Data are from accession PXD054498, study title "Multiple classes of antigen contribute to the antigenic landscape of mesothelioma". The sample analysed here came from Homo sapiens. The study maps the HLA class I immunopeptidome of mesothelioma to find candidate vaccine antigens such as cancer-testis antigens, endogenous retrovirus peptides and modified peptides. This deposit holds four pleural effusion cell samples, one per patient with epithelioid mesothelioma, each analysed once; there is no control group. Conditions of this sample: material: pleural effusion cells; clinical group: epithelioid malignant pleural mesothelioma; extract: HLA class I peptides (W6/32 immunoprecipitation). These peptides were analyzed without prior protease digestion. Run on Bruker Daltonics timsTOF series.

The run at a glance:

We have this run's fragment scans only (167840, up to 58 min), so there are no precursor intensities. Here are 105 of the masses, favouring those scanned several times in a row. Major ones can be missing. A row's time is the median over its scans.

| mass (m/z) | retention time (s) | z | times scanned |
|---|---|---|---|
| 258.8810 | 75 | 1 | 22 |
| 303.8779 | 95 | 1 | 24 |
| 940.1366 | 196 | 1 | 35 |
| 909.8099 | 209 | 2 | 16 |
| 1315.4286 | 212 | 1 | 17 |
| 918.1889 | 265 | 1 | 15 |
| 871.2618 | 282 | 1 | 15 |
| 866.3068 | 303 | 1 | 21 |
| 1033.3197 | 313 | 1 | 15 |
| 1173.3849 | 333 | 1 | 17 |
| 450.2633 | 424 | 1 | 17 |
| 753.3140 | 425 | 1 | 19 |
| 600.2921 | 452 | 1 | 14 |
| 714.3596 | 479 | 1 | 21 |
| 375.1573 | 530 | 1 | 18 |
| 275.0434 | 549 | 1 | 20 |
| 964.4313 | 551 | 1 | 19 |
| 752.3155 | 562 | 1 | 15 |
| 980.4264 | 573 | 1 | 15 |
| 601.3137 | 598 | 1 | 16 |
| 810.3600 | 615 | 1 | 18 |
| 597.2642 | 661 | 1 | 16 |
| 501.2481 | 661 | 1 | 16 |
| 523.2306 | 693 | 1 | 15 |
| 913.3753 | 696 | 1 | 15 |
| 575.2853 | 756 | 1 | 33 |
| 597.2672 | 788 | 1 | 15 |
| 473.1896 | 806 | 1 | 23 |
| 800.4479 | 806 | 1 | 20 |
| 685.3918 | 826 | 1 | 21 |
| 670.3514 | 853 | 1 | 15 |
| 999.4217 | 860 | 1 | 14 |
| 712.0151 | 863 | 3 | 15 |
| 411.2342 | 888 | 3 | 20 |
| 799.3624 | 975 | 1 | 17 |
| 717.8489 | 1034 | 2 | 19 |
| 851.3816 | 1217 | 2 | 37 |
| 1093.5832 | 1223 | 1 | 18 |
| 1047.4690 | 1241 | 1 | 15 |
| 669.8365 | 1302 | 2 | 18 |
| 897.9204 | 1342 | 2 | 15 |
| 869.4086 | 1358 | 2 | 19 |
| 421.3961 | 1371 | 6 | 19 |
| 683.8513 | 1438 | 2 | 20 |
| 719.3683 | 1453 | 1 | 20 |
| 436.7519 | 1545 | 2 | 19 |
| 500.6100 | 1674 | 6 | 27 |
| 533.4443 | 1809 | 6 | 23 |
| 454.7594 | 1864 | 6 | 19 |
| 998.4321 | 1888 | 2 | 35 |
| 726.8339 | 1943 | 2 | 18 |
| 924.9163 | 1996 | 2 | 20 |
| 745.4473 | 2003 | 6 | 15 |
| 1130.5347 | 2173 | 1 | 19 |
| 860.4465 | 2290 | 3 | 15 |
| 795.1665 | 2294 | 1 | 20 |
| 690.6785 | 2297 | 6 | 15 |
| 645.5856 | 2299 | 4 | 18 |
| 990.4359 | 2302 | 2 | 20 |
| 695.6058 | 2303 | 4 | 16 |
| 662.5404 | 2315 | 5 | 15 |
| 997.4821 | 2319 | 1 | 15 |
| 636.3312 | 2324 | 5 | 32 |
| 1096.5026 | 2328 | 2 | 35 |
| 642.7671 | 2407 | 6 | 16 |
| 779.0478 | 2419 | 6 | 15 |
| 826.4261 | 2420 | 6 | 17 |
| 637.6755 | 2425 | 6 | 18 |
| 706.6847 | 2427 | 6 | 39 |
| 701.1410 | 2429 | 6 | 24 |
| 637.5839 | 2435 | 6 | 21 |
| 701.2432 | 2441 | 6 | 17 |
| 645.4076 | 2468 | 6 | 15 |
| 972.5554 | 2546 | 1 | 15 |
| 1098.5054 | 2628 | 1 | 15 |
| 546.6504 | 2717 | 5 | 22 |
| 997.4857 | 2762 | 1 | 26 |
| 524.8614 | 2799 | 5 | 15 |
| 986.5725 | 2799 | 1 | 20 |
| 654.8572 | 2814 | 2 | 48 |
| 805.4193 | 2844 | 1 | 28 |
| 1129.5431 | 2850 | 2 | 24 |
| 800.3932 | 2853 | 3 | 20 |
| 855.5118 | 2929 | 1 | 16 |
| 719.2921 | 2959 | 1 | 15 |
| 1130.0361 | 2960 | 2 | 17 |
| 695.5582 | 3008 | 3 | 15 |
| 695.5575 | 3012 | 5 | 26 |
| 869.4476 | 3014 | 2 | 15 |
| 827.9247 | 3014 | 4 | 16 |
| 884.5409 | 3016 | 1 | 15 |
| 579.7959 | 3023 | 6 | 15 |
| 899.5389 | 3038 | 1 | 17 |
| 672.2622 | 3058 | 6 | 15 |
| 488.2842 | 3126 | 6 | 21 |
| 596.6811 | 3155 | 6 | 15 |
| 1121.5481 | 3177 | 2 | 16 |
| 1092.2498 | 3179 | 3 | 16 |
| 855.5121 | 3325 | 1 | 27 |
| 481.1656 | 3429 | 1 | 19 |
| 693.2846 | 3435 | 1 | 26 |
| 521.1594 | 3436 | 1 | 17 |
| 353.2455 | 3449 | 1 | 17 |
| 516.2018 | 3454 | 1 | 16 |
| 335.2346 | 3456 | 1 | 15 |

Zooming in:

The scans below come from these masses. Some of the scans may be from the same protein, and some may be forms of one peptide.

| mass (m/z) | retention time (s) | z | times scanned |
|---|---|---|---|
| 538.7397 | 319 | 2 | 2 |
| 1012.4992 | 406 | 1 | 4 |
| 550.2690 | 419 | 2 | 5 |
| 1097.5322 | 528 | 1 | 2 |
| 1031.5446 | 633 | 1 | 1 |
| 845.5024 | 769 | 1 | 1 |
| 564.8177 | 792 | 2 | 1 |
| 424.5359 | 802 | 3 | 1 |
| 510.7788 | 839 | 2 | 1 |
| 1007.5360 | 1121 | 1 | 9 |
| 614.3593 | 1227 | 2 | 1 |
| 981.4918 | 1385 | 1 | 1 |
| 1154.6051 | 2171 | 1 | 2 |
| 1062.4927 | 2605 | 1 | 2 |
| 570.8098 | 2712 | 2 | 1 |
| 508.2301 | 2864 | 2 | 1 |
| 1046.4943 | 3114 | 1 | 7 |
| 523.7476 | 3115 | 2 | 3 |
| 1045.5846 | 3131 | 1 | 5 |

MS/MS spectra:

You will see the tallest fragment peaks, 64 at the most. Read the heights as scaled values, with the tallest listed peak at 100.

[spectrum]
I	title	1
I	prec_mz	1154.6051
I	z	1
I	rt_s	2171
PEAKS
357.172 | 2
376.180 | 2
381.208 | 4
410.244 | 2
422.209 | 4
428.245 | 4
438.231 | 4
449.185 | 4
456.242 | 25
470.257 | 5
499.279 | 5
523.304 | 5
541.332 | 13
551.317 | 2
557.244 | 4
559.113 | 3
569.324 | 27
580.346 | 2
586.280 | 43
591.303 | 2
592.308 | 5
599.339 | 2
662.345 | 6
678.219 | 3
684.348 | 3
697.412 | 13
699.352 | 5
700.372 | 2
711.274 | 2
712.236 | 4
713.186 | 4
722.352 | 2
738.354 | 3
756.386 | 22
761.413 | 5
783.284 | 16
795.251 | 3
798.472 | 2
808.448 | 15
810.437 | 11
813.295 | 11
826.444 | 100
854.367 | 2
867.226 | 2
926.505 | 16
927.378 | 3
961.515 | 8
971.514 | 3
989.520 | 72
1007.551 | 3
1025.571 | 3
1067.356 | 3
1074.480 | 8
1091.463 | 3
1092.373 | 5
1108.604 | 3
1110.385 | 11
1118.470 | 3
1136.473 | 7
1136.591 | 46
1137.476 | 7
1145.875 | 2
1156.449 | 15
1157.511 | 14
Fragment ions: y4 = 586.280, y5 +I = 699.352, y6 +G = 756.386, y8 +VA = 926.505, y9 +V = 1025.571, b5 = 456.242, b6 +I = 569.324, b7 +K = 697.412, b8 +E = 826.444, b9 +Y = 989.520, y6-H2O = 738.354, y9-H2O = 1007.551, b5-H2O = 438.231, b6-H2O = 551.317, b8-H2O = 808.448, b9-H2O = 971.514, a5 = 428.245, a6 = 541.332, a8 = 798.472, a9 = 961.515, p-H2O = 1136.591
Peptide call: EVVAGIKEYF
Assignment confidence: 99%
Other contenders: none close
Protein: Mortality factor 4-like protein 1 (MORF4L1, Q9UBU8) (or a close relative)

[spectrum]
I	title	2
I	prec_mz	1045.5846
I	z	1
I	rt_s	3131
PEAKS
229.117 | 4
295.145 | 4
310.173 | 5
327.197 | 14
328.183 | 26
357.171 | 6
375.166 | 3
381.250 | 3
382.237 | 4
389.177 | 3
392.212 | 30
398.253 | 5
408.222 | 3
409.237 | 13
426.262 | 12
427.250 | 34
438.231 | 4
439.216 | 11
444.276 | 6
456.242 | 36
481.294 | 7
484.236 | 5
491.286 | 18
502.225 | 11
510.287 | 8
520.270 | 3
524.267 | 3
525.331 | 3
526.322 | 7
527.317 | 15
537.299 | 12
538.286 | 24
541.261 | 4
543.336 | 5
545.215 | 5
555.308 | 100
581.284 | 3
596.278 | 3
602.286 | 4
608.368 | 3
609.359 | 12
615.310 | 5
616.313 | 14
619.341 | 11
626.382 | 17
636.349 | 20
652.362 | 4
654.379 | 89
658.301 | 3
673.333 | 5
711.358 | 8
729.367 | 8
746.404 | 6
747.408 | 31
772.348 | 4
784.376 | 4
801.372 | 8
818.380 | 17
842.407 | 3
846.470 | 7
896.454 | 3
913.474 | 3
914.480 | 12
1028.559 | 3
Fragment ions: y3 +PYL = 392.212, y4 +V = 491.286, y5 +Q = 619.341, b2 +EV = 229.117, b3 +V = 328.183, b4 +V = 427.250, b5 +Q = 555.308, b6 +V = 654.379, b8 +PY = 914.480, b4-H2O = 409.237, b5-H2O = 537.299, b5-NH3 = 538.286, b6-H2O = 636.349, b8-H2O = 896.454, a5 = 527.317, a6 = 626.382, p-NH3 = 1028.559, internal VVQ = 327.197, internal VVVQ = 426.262
Peptide call: EVVVQVPYL
Assignment confidence: 99%
Other contenders: none close
Protein: Rho GTPase-activating protein 45 (ARHGAP45, Q92619)
Another precursor seems to contribute: DLPQSIGMW, charge 1, m/z 1046.49; its peaks: b5 = 541.261, b7 = 711.358, y7 = 818.380, b8 = 842.407

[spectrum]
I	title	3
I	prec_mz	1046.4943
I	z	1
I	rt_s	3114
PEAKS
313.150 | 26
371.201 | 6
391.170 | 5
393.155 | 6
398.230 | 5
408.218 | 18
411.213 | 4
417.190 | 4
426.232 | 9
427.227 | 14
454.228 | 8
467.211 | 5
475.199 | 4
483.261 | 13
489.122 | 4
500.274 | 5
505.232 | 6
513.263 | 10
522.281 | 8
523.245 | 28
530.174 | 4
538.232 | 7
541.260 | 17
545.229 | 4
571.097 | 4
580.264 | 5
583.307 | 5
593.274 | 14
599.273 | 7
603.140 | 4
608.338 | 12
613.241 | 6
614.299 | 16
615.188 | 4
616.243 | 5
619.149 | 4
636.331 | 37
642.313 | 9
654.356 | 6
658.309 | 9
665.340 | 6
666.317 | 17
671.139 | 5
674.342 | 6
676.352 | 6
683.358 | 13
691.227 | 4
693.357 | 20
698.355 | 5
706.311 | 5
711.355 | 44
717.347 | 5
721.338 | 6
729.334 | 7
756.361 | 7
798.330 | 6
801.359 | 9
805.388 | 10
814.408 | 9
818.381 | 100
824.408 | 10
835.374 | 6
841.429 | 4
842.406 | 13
Fragment ions: y3 +GMW = 393.155, y5 +SI = 593.274, y6 +Q = 721.338, y7 +P = 818.381, b4 = 454.228, b5 +S = 541.260, b6 +I = 654.356, b7 +G = 711.355, b8 +M = 842.406, y7-NH3 = 801.359, b5-H2O = 523.245, b6-H2O = 636.331, b7-H2O = 693.357, b8-H2O = 824.408, a4 = 426.232, a5 = 513.263, a8 = 814.408, internal PQS = 313.150, internal PQSIG = 483.261, internal PQSIGM = 614.299
Peptide call: DLPQSIGMW
Assignment confidence: 99%
Other contenders: none close
Protein: Tudor domain-containing protein 7 (TDRD7, Q8NHU6)

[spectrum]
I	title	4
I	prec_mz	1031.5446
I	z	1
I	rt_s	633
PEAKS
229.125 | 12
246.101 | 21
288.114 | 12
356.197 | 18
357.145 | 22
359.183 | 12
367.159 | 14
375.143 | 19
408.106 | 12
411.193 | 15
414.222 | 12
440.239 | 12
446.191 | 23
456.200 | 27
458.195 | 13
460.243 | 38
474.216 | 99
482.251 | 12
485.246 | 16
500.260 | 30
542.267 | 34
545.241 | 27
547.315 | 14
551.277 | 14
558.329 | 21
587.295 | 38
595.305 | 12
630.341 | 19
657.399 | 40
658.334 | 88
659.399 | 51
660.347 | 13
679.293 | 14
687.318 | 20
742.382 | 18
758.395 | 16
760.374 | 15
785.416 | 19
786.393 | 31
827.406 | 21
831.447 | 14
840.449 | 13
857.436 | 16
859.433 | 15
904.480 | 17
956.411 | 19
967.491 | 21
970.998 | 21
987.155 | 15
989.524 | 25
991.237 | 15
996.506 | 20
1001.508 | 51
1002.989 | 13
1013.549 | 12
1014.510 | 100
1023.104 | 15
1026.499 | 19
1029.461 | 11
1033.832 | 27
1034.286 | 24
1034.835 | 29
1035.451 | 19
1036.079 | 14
Fragment ions: y5 = 558.329, y6 +V = 657.399, b3 +SSA = 246.101, b4 +E = 375.143, b5 +V = 474.216, b6 +I = 587.295, b7 +A = 658.334, b8 +Q = 786.393, b9 +A = 857.436, y3-H2O = 356.197, y8-NH3 = 840.449, b5-H2O = 456.200, a7 = 630.341, a8 = 758.395, p-NH3 = 1014.510, internal SAE = 288.114
Peptide call: SSAEVIAQAR
Assignment confidence: 99%
Other contenders: none close
Protein: Dihydropyrimidinase-related protein 2 (DPYSL2, Q16555)

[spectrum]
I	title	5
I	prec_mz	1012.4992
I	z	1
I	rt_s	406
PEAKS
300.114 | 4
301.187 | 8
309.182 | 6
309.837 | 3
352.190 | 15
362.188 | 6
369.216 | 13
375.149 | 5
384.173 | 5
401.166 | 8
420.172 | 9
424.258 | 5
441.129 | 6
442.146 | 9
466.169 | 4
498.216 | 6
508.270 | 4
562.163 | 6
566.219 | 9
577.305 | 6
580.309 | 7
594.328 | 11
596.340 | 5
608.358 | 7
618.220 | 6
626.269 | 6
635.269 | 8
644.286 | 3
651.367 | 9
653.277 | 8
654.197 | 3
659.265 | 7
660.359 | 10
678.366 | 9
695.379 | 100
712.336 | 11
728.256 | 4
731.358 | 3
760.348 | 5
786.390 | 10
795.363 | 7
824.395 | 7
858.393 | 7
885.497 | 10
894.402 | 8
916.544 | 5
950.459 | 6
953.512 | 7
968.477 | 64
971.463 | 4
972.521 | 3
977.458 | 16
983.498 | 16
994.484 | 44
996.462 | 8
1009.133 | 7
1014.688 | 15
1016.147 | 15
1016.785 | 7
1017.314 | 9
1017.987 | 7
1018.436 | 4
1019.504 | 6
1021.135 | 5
Fragment ions: y3 +PPR = 369.216, y5 +PQ = 594.328, y6 +T = 695.379, y7 +E = 824.395, b6 = 644.286, y5-NH3 = 577.305, y6-NH3 = 678.366, y8-NH3 = 894.402, b4-H2O = 401.166, b5-H2O = 498.216, b6-H2O = 626.269, p-H2O = 994.484
Peptide call: TSETPQPPR
Assignment confidence: 99%
Other contenders: none close
Protein: Mortality factor 4-like protein 1 (MORF4L1, Q9UBU8)

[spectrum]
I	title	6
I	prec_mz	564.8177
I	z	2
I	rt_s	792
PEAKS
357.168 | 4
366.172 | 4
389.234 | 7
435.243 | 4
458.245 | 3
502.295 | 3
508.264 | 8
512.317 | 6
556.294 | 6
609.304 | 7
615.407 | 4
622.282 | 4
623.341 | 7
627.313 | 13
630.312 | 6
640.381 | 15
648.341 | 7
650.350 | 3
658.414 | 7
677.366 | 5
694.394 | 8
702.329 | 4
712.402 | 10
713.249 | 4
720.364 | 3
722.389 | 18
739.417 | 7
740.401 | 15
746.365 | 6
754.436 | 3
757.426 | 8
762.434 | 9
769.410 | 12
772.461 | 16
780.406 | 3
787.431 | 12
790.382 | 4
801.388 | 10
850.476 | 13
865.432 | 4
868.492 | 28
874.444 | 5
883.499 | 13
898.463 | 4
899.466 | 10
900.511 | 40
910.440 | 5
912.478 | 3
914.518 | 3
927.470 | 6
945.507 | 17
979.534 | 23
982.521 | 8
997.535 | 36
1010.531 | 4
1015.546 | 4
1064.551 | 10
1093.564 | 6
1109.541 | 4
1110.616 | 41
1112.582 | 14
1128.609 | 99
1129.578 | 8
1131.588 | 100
Fragment ions: y3 +KEI = 389.234, y5 +RI = 658.414, y6 +N = 772.461, y7 +Q = 900.511, b3 +EVQ = 357.168, b5 +NR = 627.313, b6 +I = 740.401, b7 +K = 868.492, b8 +E = 997.535, y6-H2O = 754.436, y7-NH3 = 883.499, b5-H2O = 609.304, b6-H2O = 722.389, b7-H2O = 850.476, b8-H2O = 979.534, a6 = 712.402, p-NH3++ = 556.294, p = 1128.609, internal NRIK = 512.317
Peptide call: EVQNRIKEI
Assignment confidence: 99%
Other contenders: none close
Protein: Tudor domain-containing protein 7 (TDRD7, Q8NHU6)

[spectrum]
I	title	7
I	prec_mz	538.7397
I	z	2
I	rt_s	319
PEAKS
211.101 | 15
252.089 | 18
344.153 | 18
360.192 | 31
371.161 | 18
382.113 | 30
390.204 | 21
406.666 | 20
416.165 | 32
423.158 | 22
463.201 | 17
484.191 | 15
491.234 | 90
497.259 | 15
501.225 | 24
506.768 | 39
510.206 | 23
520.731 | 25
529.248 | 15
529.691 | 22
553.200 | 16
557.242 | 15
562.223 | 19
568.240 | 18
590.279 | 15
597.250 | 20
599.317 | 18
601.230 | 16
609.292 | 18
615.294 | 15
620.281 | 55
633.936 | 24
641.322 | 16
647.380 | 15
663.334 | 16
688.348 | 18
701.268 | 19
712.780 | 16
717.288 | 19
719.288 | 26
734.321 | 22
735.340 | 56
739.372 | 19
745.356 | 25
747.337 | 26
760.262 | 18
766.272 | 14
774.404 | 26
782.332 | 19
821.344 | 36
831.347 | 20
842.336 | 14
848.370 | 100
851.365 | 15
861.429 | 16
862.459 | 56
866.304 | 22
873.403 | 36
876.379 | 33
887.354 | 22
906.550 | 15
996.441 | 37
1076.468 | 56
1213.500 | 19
Fragment ions: y3 +ANR = 360.192, y4 +M = 491.234, y5 +E = 620.281, y6 +N = 734.321, y7 +N = 848.370, b6 = 717.288, y7-NH3 = 831.347, y7-NH3++ = 416.165, b2-H2O = 211.101, b5-H2O = 568.240, p = 1076.468
Peptide call: EVNNEMANR
Assignment confidence: 99%
Other contenders: none close
Protein: CYFIP-related Rac1 interactor A (CYRIA, Q9H0Q0)

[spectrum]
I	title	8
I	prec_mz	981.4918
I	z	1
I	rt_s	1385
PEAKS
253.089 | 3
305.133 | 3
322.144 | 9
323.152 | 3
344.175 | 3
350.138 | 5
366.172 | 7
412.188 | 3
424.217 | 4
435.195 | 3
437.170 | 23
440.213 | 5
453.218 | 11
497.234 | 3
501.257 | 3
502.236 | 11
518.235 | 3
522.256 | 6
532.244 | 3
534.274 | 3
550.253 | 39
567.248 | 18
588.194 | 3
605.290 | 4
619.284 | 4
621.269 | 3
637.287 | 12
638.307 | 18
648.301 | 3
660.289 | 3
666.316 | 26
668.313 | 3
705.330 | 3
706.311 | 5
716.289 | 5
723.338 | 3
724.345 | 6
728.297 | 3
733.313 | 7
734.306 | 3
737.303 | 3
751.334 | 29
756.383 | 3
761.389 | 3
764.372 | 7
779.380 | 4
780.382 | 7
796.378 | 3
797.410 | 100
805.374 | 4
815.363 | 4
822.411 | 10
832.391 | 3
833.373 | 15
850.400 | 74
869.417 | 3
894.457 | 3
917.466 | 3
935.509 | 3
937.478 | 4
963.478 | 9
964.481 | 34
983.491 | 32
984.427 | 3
Fragment ions: y7 = 797.410, y8 +P = 894.457, b3 +SPH = 322.144, b4 +D = 437.170, b5 +I = 550.253, b6 +S = 637.287, b7 +N = 751.334, b8 +V = 850.400, y7-H2O = 779.380, y7-NH3 = 780.382, b5-H2O = 532.244, b6-H2O = 619.284, b7-H2O = 733.313, b7-NH3 = 734.306, b8-H2O = 832.391, b8-NH3 = 833.373, a5 = 522.256, a7 = 723.338, a8 = 822.411, p-H2O = 963.478, p-NH3 = 964.481, internal HD = 253.089, internal PHD = 350.138, internal HDI = 366.172, b3 iso1 = 323.152
Peptide call: SPHDISNVL
Assignment confidence: 99%
Other contenders: none close
Protein: Rho GTPase-activating protein 45 (ARHGAP45, Q92619)

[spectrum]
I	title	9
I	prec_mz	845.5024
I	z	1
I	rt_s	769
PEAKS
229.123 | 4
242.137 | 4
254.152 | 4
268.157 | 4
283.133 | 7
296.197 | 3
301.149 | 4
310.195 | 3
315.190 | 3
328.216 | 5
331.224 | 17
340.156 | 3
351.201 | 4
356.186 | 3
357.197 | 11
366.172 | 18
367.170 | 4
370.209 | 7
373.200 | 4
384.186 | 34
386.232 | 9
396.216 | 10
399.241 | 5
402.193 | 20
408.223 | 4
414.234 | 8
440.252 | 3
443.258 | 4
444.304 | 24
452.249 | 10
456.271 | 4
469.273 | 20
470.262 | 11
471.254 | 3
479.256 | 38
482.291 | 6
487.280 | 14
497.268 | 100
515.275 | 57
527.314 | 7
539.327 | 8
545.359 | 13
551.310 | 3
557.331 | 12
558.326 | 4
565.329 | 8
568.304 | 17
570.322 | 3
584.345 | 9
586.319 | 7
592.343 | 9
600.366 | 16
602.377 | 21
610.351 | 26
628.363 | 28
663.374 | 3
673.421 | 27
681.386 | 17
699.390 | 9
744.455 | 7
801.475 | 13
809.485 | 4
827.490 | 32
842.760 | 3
Fragment ions: y3 +IAK = 331.224, y4 +L = 444.304, y5 +T = 545.359, y6 +G = 602.377, y7 +A = 673.421, y8 +A = 744.455, b4 = 301.149, b5 +T = 402.193, b6 +L = 515.275, b7 +I = 628.363, b8 +A = 699.390, b4-H2O = 283.133, b5-H2O = 384.186, b6-H2O = 497.268, b7-H2O = 610.351, b8-H2O = 681.386, a6 = 487.280, a7 = 600.366, p-H2O = 827.490, internal TLI = 328.216
Peptide call: TAAGTLIAK
Assignment confidence: 99%
Other contenders: none close
Protein: Rho GTPase-activating protein 45 (ARHGAP45, Q92619)

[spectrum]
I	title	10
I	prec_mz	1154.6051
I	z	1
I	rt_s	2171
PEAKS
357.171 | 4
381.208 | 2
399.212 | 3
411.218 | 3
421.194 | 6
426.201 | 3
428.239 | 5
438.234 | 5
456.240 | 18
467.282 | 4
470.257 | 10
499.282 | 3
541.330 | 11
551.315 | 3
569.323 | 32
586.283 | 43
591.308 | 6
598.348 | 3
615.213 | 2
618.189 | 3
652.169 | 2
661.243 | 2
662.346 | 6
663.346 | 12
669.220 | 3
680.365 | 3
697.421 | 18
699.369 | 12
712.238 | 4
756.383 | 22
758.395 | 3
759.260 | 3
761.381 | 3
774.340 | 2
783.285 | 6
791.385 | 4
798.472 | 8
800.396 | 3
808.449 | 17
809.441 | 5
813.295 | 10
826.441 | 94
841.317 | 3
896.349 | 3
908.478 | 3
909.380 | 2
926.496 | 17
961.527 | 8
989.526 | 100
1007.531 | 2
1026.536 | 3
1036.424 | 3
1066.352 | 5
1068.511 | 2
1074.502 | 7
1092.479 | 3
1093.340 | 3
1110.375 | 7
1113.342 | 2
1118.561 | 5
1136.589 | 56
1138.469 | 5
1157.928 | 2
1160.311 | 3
Same precursor as scan 1 and at about the same time. Recurring here: that scan's b5, b6, b7, b8, b9, y4, y6 and y8.
Fragment ions: y4 = 586.283, y5 +I = 699.369, y6 +G = 756.383, y8 +VA = 926.496, b4 = 399.212, b5 +G = 456.240, b6 +I = 569.323, b7 +K = 697.421, b8 +E = 826.441, b9 +Y = 989.526, y8-H2O = 908.478, y9-H2O = 1007.531, b5-H2O = 438.234, b6-H2O = 551.315, b8-H2O = 808.449, b8-NH3 = 809.441, a6 = 541.330, a8 = 798.472, a9 = 961.527, p-H2O = 1136.589
Peptide call: EVVAGIKEYF
Assignment confidence: 99%
Other contenders: none close
Protein: Mortality factor 4-like protein 1 (MORF4L1, Q9UBU8) (or a close relative)

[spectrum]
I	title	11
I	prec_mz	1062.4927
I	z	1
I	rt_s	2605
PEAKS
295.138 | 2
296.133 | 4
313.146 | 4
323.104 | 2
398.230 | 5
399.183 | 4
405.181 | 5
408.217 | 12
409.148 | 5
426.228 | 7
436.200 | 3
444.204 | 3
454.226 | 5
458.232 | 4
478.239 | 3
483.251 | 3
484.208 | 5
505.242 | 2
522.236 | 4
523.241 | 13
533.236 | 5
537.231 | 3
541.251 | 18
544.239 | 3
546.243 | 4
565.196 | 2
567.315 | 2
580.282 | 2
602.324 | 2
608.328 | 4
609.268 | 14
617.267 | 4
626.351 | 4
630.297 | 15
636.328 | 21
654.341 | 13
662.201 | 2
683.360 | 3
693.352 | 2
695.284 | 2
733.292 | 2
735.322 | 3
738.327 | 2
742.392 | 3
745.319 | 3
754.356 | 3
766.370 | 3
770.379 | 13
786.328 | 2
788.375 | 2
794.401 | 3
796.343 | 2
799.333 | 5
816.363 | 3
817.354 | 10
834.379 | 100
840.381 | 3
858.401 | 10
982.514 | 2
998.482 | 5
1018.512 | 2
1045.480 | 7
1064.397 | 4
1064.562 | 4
Compared with scan 3, this peptide measures about 16.00 Da heavier. The peaks in common include that scan's b4, b5 and b6. Moved by the same mass: that scan's b8 to 858.401, y3 to 409.148, y5 to 609.268, y7 to 834.379.
Fragment ions: y3 +GM(ox)W = 409.148, y4 +I = 522.236, y5 +S = 609.268, y7 +PQ = 834.379, b4 = 454.226, b5 +S = 541.251, b6 +I = 654.341, b8 +GM(ox) = 858.401, y4-CH4SO = 458.232, y7-CH4SO = 770.379, y7-H2O = 816.363, y7-NH3 = 817.354, b5-H2O = 523.241, b6-H2O = 636.328, b7-H2O = 693.352, b8-CH4SO = 794.401, b8-H2O = 840.381, a4 = 426.228, a6 = 626.351, p-CH4SO = 998.482, internal PQS-H2O = 295.138, internal PQS = 313.146, internal SIGM(ox) = 405.181, internal PQSIG = 483.251, internal PQSIGM(ox) = 630.297
Peptide call: DLPQSIGM(ox)W
Assignment confidence: 99%
Other contenders: none close
Protein: Tudor domain-containing protein 7 (TDRD7, Q8NHU6)

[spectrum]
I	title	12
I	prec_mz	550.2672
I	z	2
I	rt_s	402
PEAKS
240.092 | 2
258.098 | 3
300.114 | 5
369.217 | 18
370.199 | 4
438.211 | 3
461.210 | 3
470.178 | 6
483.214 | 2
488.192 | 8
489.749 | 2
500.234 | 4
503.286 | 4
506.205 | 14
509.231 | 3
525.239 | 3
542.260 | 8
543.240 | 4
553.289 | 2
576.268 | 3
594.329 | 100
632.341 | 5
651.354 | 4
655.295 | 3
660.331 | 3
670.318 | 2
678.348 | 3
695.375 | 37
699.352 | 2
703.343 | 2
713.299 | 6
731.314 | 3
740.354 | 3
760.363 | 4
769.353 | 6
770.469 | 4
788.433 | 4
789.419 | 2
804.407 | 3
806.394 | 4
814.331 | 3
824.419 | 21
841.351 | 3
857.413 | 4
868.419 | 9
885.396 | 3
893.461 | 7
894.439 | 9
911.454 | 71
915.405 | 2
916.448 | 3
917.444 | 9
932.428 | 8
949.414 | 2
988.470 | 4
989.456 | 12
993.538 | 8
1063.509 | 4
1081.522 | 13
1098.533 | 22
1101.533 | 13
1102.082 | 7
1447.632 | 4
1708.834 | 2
Relative to scan 5, this peptide measures about 87.03 Da heavier. Shared peaks include scan 5's y3, y5 and y6. Shifted by that mass: that scan's b6 to 731.314 (b7 here).
Fragment ions: y3 +PPR = 369.217, y5 +PQ = 594.329, y6 +T = 695.375, y7 +E = 824.419, y8 +S = 911.454, b5 = 506.205, b7 +PQ = 731.314, y6-NH3 = 678.348, b5-H2O = 488.192, b7-H2O = 713.299
Peptide call: STSETPQPPR
Assignment confidence: 99%
Other contenders: none close
Protein: Mortality factor 4-like protein 1 (MORF4L1, Q9UBU8)

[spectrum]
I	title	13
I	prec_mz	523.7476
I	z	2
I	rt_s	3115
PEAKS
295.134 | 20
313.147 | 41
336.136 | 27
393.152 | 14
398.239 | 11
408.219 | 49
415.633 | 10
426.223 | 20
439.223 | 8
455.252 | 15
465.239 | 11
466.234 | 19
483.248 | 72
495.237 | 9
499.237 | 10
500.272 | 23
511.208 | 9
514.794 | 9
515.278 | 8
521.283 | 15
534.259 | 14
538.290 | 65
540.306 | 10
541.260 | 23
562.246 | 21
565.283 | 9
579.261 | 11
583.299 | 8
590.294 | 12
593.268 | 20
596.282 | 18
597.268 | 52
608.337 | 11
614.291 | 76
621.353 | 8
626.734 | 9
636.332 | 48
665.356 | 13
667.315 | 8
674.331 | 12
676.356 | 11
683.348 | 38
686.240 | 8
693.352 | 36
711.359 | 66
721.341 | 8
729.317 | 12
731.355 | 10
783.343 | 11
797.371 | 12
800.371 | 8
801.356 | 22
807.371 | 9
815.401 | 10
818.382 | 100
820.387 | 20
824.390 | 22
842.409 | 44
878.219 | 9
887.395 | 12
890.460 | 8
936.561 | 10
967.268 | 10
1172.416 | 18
Same neutral mass as scan 3, in a different charge state and at about the same time. Shared peaks include scan 3's b5, b7, b8, y3, y5, y6 and y7.
Fragment ions: y2 +MW = 336.136, y3 +G = 393.152, y5 +SI = 593.268, y6 +Q = 721.341, y7 +P = 818.382, b5 = 541.260, b7 +IG = 711.359, b8 +M = 842.409, y7-H2O = 800.371, y7-NH3 = 801.356, b6-H2O = 636.332, b7-H2O = 693.352, b8-H2O = 824.390, internal PQS-H2O = 295.134, internal PQS = 313.147, internal PQSIG = 483.248, internal PQSIGM = 614.291
Peptide call: DLPQSIGMW
Assignment confidence: 99%
Other contenders: none close
Protein: Tudor domain-containing protein 7 (TDRD7, Q8NHU6)

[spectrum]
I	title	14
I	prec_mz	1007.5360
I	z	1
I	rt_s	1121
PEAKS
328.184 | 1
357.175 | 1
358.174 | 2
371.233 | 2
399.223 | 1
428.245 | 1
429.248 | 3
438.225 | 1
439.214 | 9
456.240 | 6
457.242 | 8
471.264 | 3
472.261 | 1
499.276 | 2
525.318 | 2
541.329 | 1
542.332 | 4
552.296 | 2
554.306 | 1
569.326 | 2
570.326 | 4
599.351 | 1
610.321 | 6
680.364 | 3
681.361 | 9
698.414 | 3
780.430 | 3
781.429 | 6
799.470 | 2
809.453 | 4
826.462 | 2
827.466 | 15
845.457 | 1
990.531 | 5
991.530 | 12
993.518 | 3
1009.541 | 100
Against scan 1, the neutral mass is about 147.07 Da lighter. Shared peaks include scan 1's b5, b6 and b8. Shifted by that mass: that scan's y4 to 439.214 (y3 here), y5 to 552.296 (y4 here).
Fragment ions: y3 +KEY = 439.214, y4 +I = 552.296, y6 +AG = 680.364, b3 +EVV = 328.184, b4 +A = 399.223, b5 +G = 456.240, b6 +I = 569.326, b8 +KE = 826.462, b5-H2O = 438.225, b8-NH3 = 809.453, a5 = 428.245, a6 = 541.329, p-NH3 = 990.531
Peptide call: EVVAGIKEY
Assignment confidence: 99%
Other contenders: none close
Protein: Mortality factor 4-like protein 1 (MORF4L1, Q9UBU8) (or a close relative)

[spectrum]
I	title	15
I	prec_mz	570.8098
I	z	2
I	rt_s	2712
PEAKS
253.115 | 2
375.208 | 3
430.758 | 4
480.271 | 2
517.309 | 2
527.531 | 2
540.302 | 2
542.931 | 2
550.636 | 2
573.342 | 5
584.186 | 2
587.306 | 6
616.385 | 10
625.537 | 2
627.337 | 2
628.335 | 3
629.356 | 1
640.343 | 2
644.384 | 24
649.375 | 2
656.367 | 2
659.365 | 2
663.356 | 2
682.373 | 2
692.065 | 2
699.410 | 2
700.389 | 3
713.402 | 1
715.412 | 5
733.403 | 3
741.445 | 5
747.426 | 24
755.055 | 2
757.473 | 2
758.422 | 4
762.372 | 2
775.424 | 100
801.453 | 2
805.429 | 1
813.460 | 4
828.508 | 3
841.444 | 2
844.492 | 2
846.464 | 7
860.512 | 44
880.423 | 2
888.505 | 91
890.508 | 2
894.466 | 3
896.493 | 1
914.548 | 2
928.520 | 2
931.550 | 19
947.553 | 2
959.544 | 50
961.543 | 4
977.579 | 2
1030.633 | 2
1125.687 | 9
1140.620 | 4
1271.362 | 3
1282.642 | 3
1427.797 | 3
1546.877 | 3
Fragment ions: y2 +AY = 253.115, y8 = 894.466, b5 = 573.342, b6 +A = 644.384, b7 +M = 775.424, b8 +L = 888.505, b9 +A = 959.544, b9++ = 480.271, b6-NH3 = 627.337, a6 = 616.385, a7 = 747.426, a8 = 860.512, a9 = 931.550, p = 1140.620
Peptide call: FVRIGAMLAY
Assignment confidence: 99%
Other contenders: none close
Protein: Mortality factor 4-like protein 1 (MORF4L1, Q9UBU8) (or a close relative)

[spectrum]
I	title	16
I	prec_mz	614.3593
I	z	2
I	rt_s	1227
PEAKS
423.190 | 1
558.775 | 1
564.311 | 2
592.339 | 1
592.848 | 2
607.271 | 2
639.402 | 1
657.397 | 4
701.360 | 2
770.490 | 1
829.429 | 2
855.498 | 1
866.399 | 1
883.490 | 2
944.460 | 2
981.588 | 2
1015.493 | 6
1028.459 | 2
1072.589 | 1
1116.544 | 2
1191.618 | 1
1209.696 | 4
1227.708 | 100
Fragment ions: y6 = 657.397, y7 +I = 770.490, b8 = 883.490, a8 = 855.498, p = 1227.708
Peptide call: ETARIAQLVAR
Assignment confidence: 90%
Other contenders: none close
Protein: Tudor domain-containing protein 7 (TDRD7, Q8NHU6)

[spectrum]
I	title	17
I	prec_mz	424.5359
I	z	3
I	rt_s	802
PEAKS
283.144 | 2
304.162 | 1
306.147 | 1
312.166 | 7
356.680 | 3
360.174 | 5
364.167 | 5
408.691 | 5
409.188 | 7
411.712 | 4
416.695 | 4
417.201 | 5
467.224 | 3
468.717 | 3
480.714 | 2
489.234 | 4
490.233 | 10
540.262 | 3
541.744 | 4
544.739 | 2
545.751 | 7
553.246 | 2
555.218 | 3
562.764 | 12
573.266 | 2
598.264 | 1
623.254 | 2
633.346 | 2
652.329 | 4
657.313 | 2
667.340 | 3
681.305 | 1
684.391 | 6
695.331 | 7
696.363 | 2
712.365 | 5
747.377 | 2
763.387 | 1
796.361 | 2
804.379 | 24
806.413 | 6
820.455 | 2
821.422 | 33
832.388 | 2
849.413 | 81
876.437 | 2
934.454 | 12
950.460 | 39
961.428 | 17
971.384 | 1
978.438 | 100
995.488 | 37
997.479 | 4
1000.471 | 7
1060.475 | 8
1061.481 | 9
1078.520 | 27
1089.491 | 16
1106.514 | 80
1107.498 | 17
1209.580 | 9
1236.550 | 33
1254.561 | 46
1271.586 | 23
Fragment ions: b3 +HRD = 409.188, b4++ +R = 283.144, b5 +F = 712.365, b5++ = 356.680, b6 +H = 849.413, b7 +E = 978.438, b8 +Q = 1106.514, b5-NH3 = 695.331, b6-NH3 = 832.388, b6-NH3++ = 416.695, b7-NH3 = 961.428, b7-H2O++ = 480.714, b8-NH3 = 1089.491, b8-H2O++ = 544.739, a6 = 821.422, a7 = 950.460, a8 = 1078.520, p = 1271.586
Peptide call: HRDRFHEQF
Assignment confidence: 98%
Other contenders: none close
Protein: Huntingtin-interacting protein 1-related protein (HIP1R, O75146)

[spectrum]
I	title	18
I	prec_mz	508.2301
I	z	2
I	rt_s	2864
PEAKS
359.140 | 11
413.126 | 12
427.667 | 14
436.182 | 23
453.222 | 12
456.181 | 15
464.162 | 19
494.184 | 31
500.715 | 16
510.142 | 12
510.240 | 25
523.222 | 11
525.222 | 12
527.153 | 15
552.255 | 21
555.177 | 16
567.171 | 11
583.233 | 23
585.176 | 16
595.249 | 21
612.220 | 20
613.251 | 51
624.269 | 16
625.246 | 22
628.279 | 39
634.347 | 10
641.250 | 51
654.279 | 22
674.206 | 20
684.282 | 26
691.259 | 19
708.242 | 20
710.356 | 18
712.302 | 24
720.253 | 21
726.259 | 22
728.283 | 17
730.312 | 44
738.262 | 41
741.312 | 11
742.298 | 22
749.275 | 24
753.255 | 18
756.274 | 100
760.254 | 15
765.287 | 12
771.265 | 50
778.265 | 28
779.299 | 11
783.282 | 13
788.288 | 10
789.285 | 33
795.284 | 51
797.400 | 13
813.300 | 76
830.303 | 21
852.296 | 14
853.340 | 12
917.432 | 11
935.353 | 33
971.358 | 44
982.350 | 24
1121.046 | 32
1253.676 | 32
Fragment ions: no assignments
Peptide call: none found

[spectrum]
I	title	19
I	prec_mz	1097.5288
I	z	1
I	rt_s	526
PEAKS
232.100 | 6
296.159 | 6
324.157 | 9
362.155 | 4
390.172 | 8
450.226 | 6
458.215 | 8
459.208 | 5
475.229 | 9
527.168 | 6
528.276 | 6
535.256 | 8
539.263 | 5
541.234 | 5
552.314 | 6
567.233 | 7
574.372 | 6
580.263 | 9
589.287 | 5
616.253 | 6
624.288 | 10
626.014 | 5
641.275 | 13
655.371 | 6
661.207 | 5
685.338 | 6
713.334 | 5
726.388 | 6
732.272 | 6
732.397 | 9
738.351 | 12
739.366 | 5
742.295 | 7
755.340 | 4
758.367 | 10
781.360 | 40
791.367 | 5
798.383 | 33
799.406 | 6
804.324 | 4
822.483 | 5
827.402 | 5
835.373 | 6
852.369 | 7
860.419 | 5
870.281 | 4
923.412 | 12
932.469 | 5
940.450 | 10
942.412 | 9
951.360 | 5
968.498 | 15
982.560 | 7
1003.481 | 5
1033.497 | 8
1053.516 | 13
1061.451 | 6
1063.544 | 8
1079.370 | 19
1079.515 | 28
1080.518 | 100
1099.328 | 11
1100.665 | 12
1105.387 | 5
Fragment ions: y3 +YHR = 475.229, y6 +PPE = 798.383, y8 +VA = 968.498, b8 = 923.412, y6-NH3 = 781.360, y7-NH3 = 852.369, p-H2O = 1079.515, p-NH3 = 1080.518, internal PPE = 324.157, internal PEY = 390.172
Peptide call: EVAPPEYHR
Assignment confidence: 98%
Other contenders: none close
Protein: Mortality factor 4-like protein 1 (MORF4L1, Q9UBU8)

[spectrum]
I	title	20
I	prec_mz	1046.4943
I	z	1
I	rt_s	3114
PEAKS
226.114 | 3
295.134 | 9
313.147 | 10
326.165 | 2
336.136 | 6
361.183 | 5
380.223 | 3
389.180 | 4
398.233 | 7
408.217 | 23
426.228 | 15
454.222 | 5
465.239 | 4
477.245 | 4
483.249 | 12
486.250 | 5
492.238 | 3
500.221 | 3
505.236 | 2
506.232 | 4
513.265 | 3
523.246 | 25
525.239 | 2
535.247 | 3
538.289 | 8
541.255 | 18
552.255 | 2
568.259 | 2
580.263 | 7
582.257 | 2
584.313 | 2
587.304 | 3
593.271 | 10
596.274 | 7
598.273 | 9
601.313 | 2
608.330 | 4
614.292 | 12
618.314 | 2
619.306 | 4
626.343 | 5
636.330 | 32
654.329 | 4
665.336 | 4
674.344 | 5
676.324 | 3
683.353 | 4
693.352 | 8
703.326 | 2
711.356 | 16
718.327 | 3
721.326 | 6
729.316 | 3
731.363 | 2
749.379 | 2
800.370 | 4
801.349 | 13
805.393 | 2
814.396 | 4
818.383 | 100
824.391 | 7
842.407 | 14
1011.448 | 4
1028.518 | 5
Same precursor as scan 3 and at about the same time. The peaks in common include that scan's b4, b5, b7, b8, y5, y6 and y7.
Fragment ions: y2 +MW = 336.136, y4 +IG = 506.232, y5 +S = 593.271, y6 +Q = 721.326, y7 +P = 818.383, b3 +DLP = 326.165, b4 +Q = 454.222, b5 +S = 541.255, b6 +I = 654.329, b7 +G = 711.356, b8 +M = 842.407, y6-H2O = 703.326, y7-H2O = 800.370, y7-NH3 = 801.349, b5-H2O = 523.246, b6-H2O = 636.330, b7-H2O = 693.352, b8-H2O = 824.391, a4 = 426.228, a5 = 513.265, a6 = 626.343, a8 = 814.396, internal PQ = 226.114, internal PQS-H2O = 295.134, internal PQS = 313.147, internal SIGM = 389.180, internal PQSIG = 483.249, internal PQSIGM = 614.292
Peptide call: DLPQSIGMW
Assignment confidence: 99%
Other contenders: none close
Protein: Tudor domain-containing protein 7 (TDRD7, Q8NHU6)

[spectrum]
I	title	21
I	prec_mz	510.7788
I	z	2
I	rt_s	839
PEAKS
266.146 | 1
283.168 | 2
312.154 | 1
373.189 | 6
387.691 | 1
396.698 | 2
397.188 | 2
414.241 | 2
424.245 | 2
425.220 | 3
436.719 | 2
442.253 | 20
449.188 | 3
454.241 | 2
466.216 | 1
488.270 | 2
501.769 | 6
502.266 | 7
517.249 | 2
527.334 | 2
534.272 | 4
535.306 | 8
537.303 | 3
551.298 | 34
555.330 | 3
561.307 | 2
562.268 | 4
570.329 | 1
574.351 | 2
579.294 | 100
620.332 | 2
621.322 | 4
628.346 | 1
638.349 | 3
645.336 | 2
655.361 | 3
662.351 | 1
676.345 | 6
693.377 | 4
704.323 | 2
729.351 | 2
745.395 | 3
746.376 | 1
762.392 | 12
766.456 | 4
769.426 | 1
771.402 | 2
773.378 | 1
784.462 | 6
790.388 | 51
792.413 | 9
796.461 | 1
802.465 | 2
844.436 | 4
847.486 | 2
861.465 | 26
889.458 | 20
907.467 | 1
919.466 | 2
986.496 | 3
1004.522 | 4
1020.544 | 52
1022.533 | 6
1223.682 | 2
Fragment ions: y8 = 907.467, y8++ = 454.241, b5 = 579.294, b6 +P = 676.345, b7 +N = 790.388, b8 +V = 889.458, y4-H2O = 424.245, b5-NH3 = 562.268, b8-NH3++ = 436.719, a5 = 551.298, a7 = 762.392, a8 = 861.465, p-H2O++ = 501.769, p-NH3++ = 502.266, p = 1020.544, internal RDGH = 466.216
Peptide call: LRDGHPNVL
Assignment confidence: 99%
Other contenders: none close
Protein: Huntingtin-interacting protein 1-related protein (HIP1R, O75146) (or a close relative)

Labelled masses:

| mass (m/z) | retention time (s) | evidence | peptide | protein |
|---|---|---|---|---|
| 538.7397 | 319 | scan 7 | EVNNEMANR | CYRIA |
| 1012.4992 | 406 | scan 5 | TSETPQPPR | MORF4L1 |
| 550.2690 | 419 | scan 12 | STSETPQPPR | MORF4L1 |
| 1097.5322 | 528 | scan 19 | EVAPPEYHR | MORF4L1 |
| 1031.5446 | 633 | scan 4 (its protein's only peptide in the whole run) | SSAEVIAQAR | DPYSL2 (rests on one peptide) |
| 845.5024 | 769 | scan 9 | TAAGTLIAK | ARHGAP45 |
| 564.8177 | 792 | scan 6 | EVQNRIKEI | TDRD7 |
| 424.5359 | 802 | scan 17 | HRDRFHEQF | HIP1R |
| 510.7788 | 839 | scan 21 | LRDGHPNVL | HIP1R (or a close relative) |
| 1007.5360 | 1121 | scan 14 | EVVAGIKEY | MORF4L1 (or a close relative) |
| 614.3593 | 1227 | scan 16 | ETARIAQLVAR | TDRD7 |
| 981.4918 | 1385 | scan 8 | SPHDISNVL | ARHGAP45 |
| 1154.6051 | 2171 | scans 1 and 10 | EVVAGIKEYF | MORF4L1 (or a close relative) |
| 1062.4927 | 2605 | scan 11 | DLPQSIGM(ox)W | TDRD7 |
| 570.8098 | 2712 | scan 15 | FVRIGAMLAY | MORF4L1 (or a close relative) |
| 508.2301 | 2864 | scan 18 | unassigned | - |
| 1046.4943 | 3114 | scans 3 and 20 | DLPQSIGMW | TDRD7 |
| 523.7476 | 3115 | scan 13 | DLPQSIGMW | TDRD7 |
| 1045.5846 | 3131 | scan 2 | EVVVQVPYL | ARHGAP45 |

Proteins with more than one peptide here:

- Scans 1, 5, 10, 12, 14, 15 and 19: 6 peptides of Mortality factor 4-like protein 1 (MORF4L1, Q9UBU8). These scans cover residues 164-173, 255-264, 306-315 and 351-359 of its 362 residues. 3 of the peptides could also come from a close relative.
- Scans 2, 8 and 9: 3 peptides of Rho GTPase-activating protein 45 (ARHGAP45, Q92619). These scans cover residues 178-186, 825-833 and 994-1002 of its 1136 residues.
- Scans 3, 6, 11, 13, 16 and 20: 3 peptides of Tudor domain-containing protein 7 (TDRD7, Q8NHU6). These scans cover residues 79-89, 236-244 and 775-783 of its 1098 residues.
- Scans 17 and 21: 2 peptides of Huntingtin-interacting protein 1-related protein (HIP1R, O75146). These scans cover residues 94-102 and 249-257 of its 1068 residues. 1 of the peptides could also come from a close relative.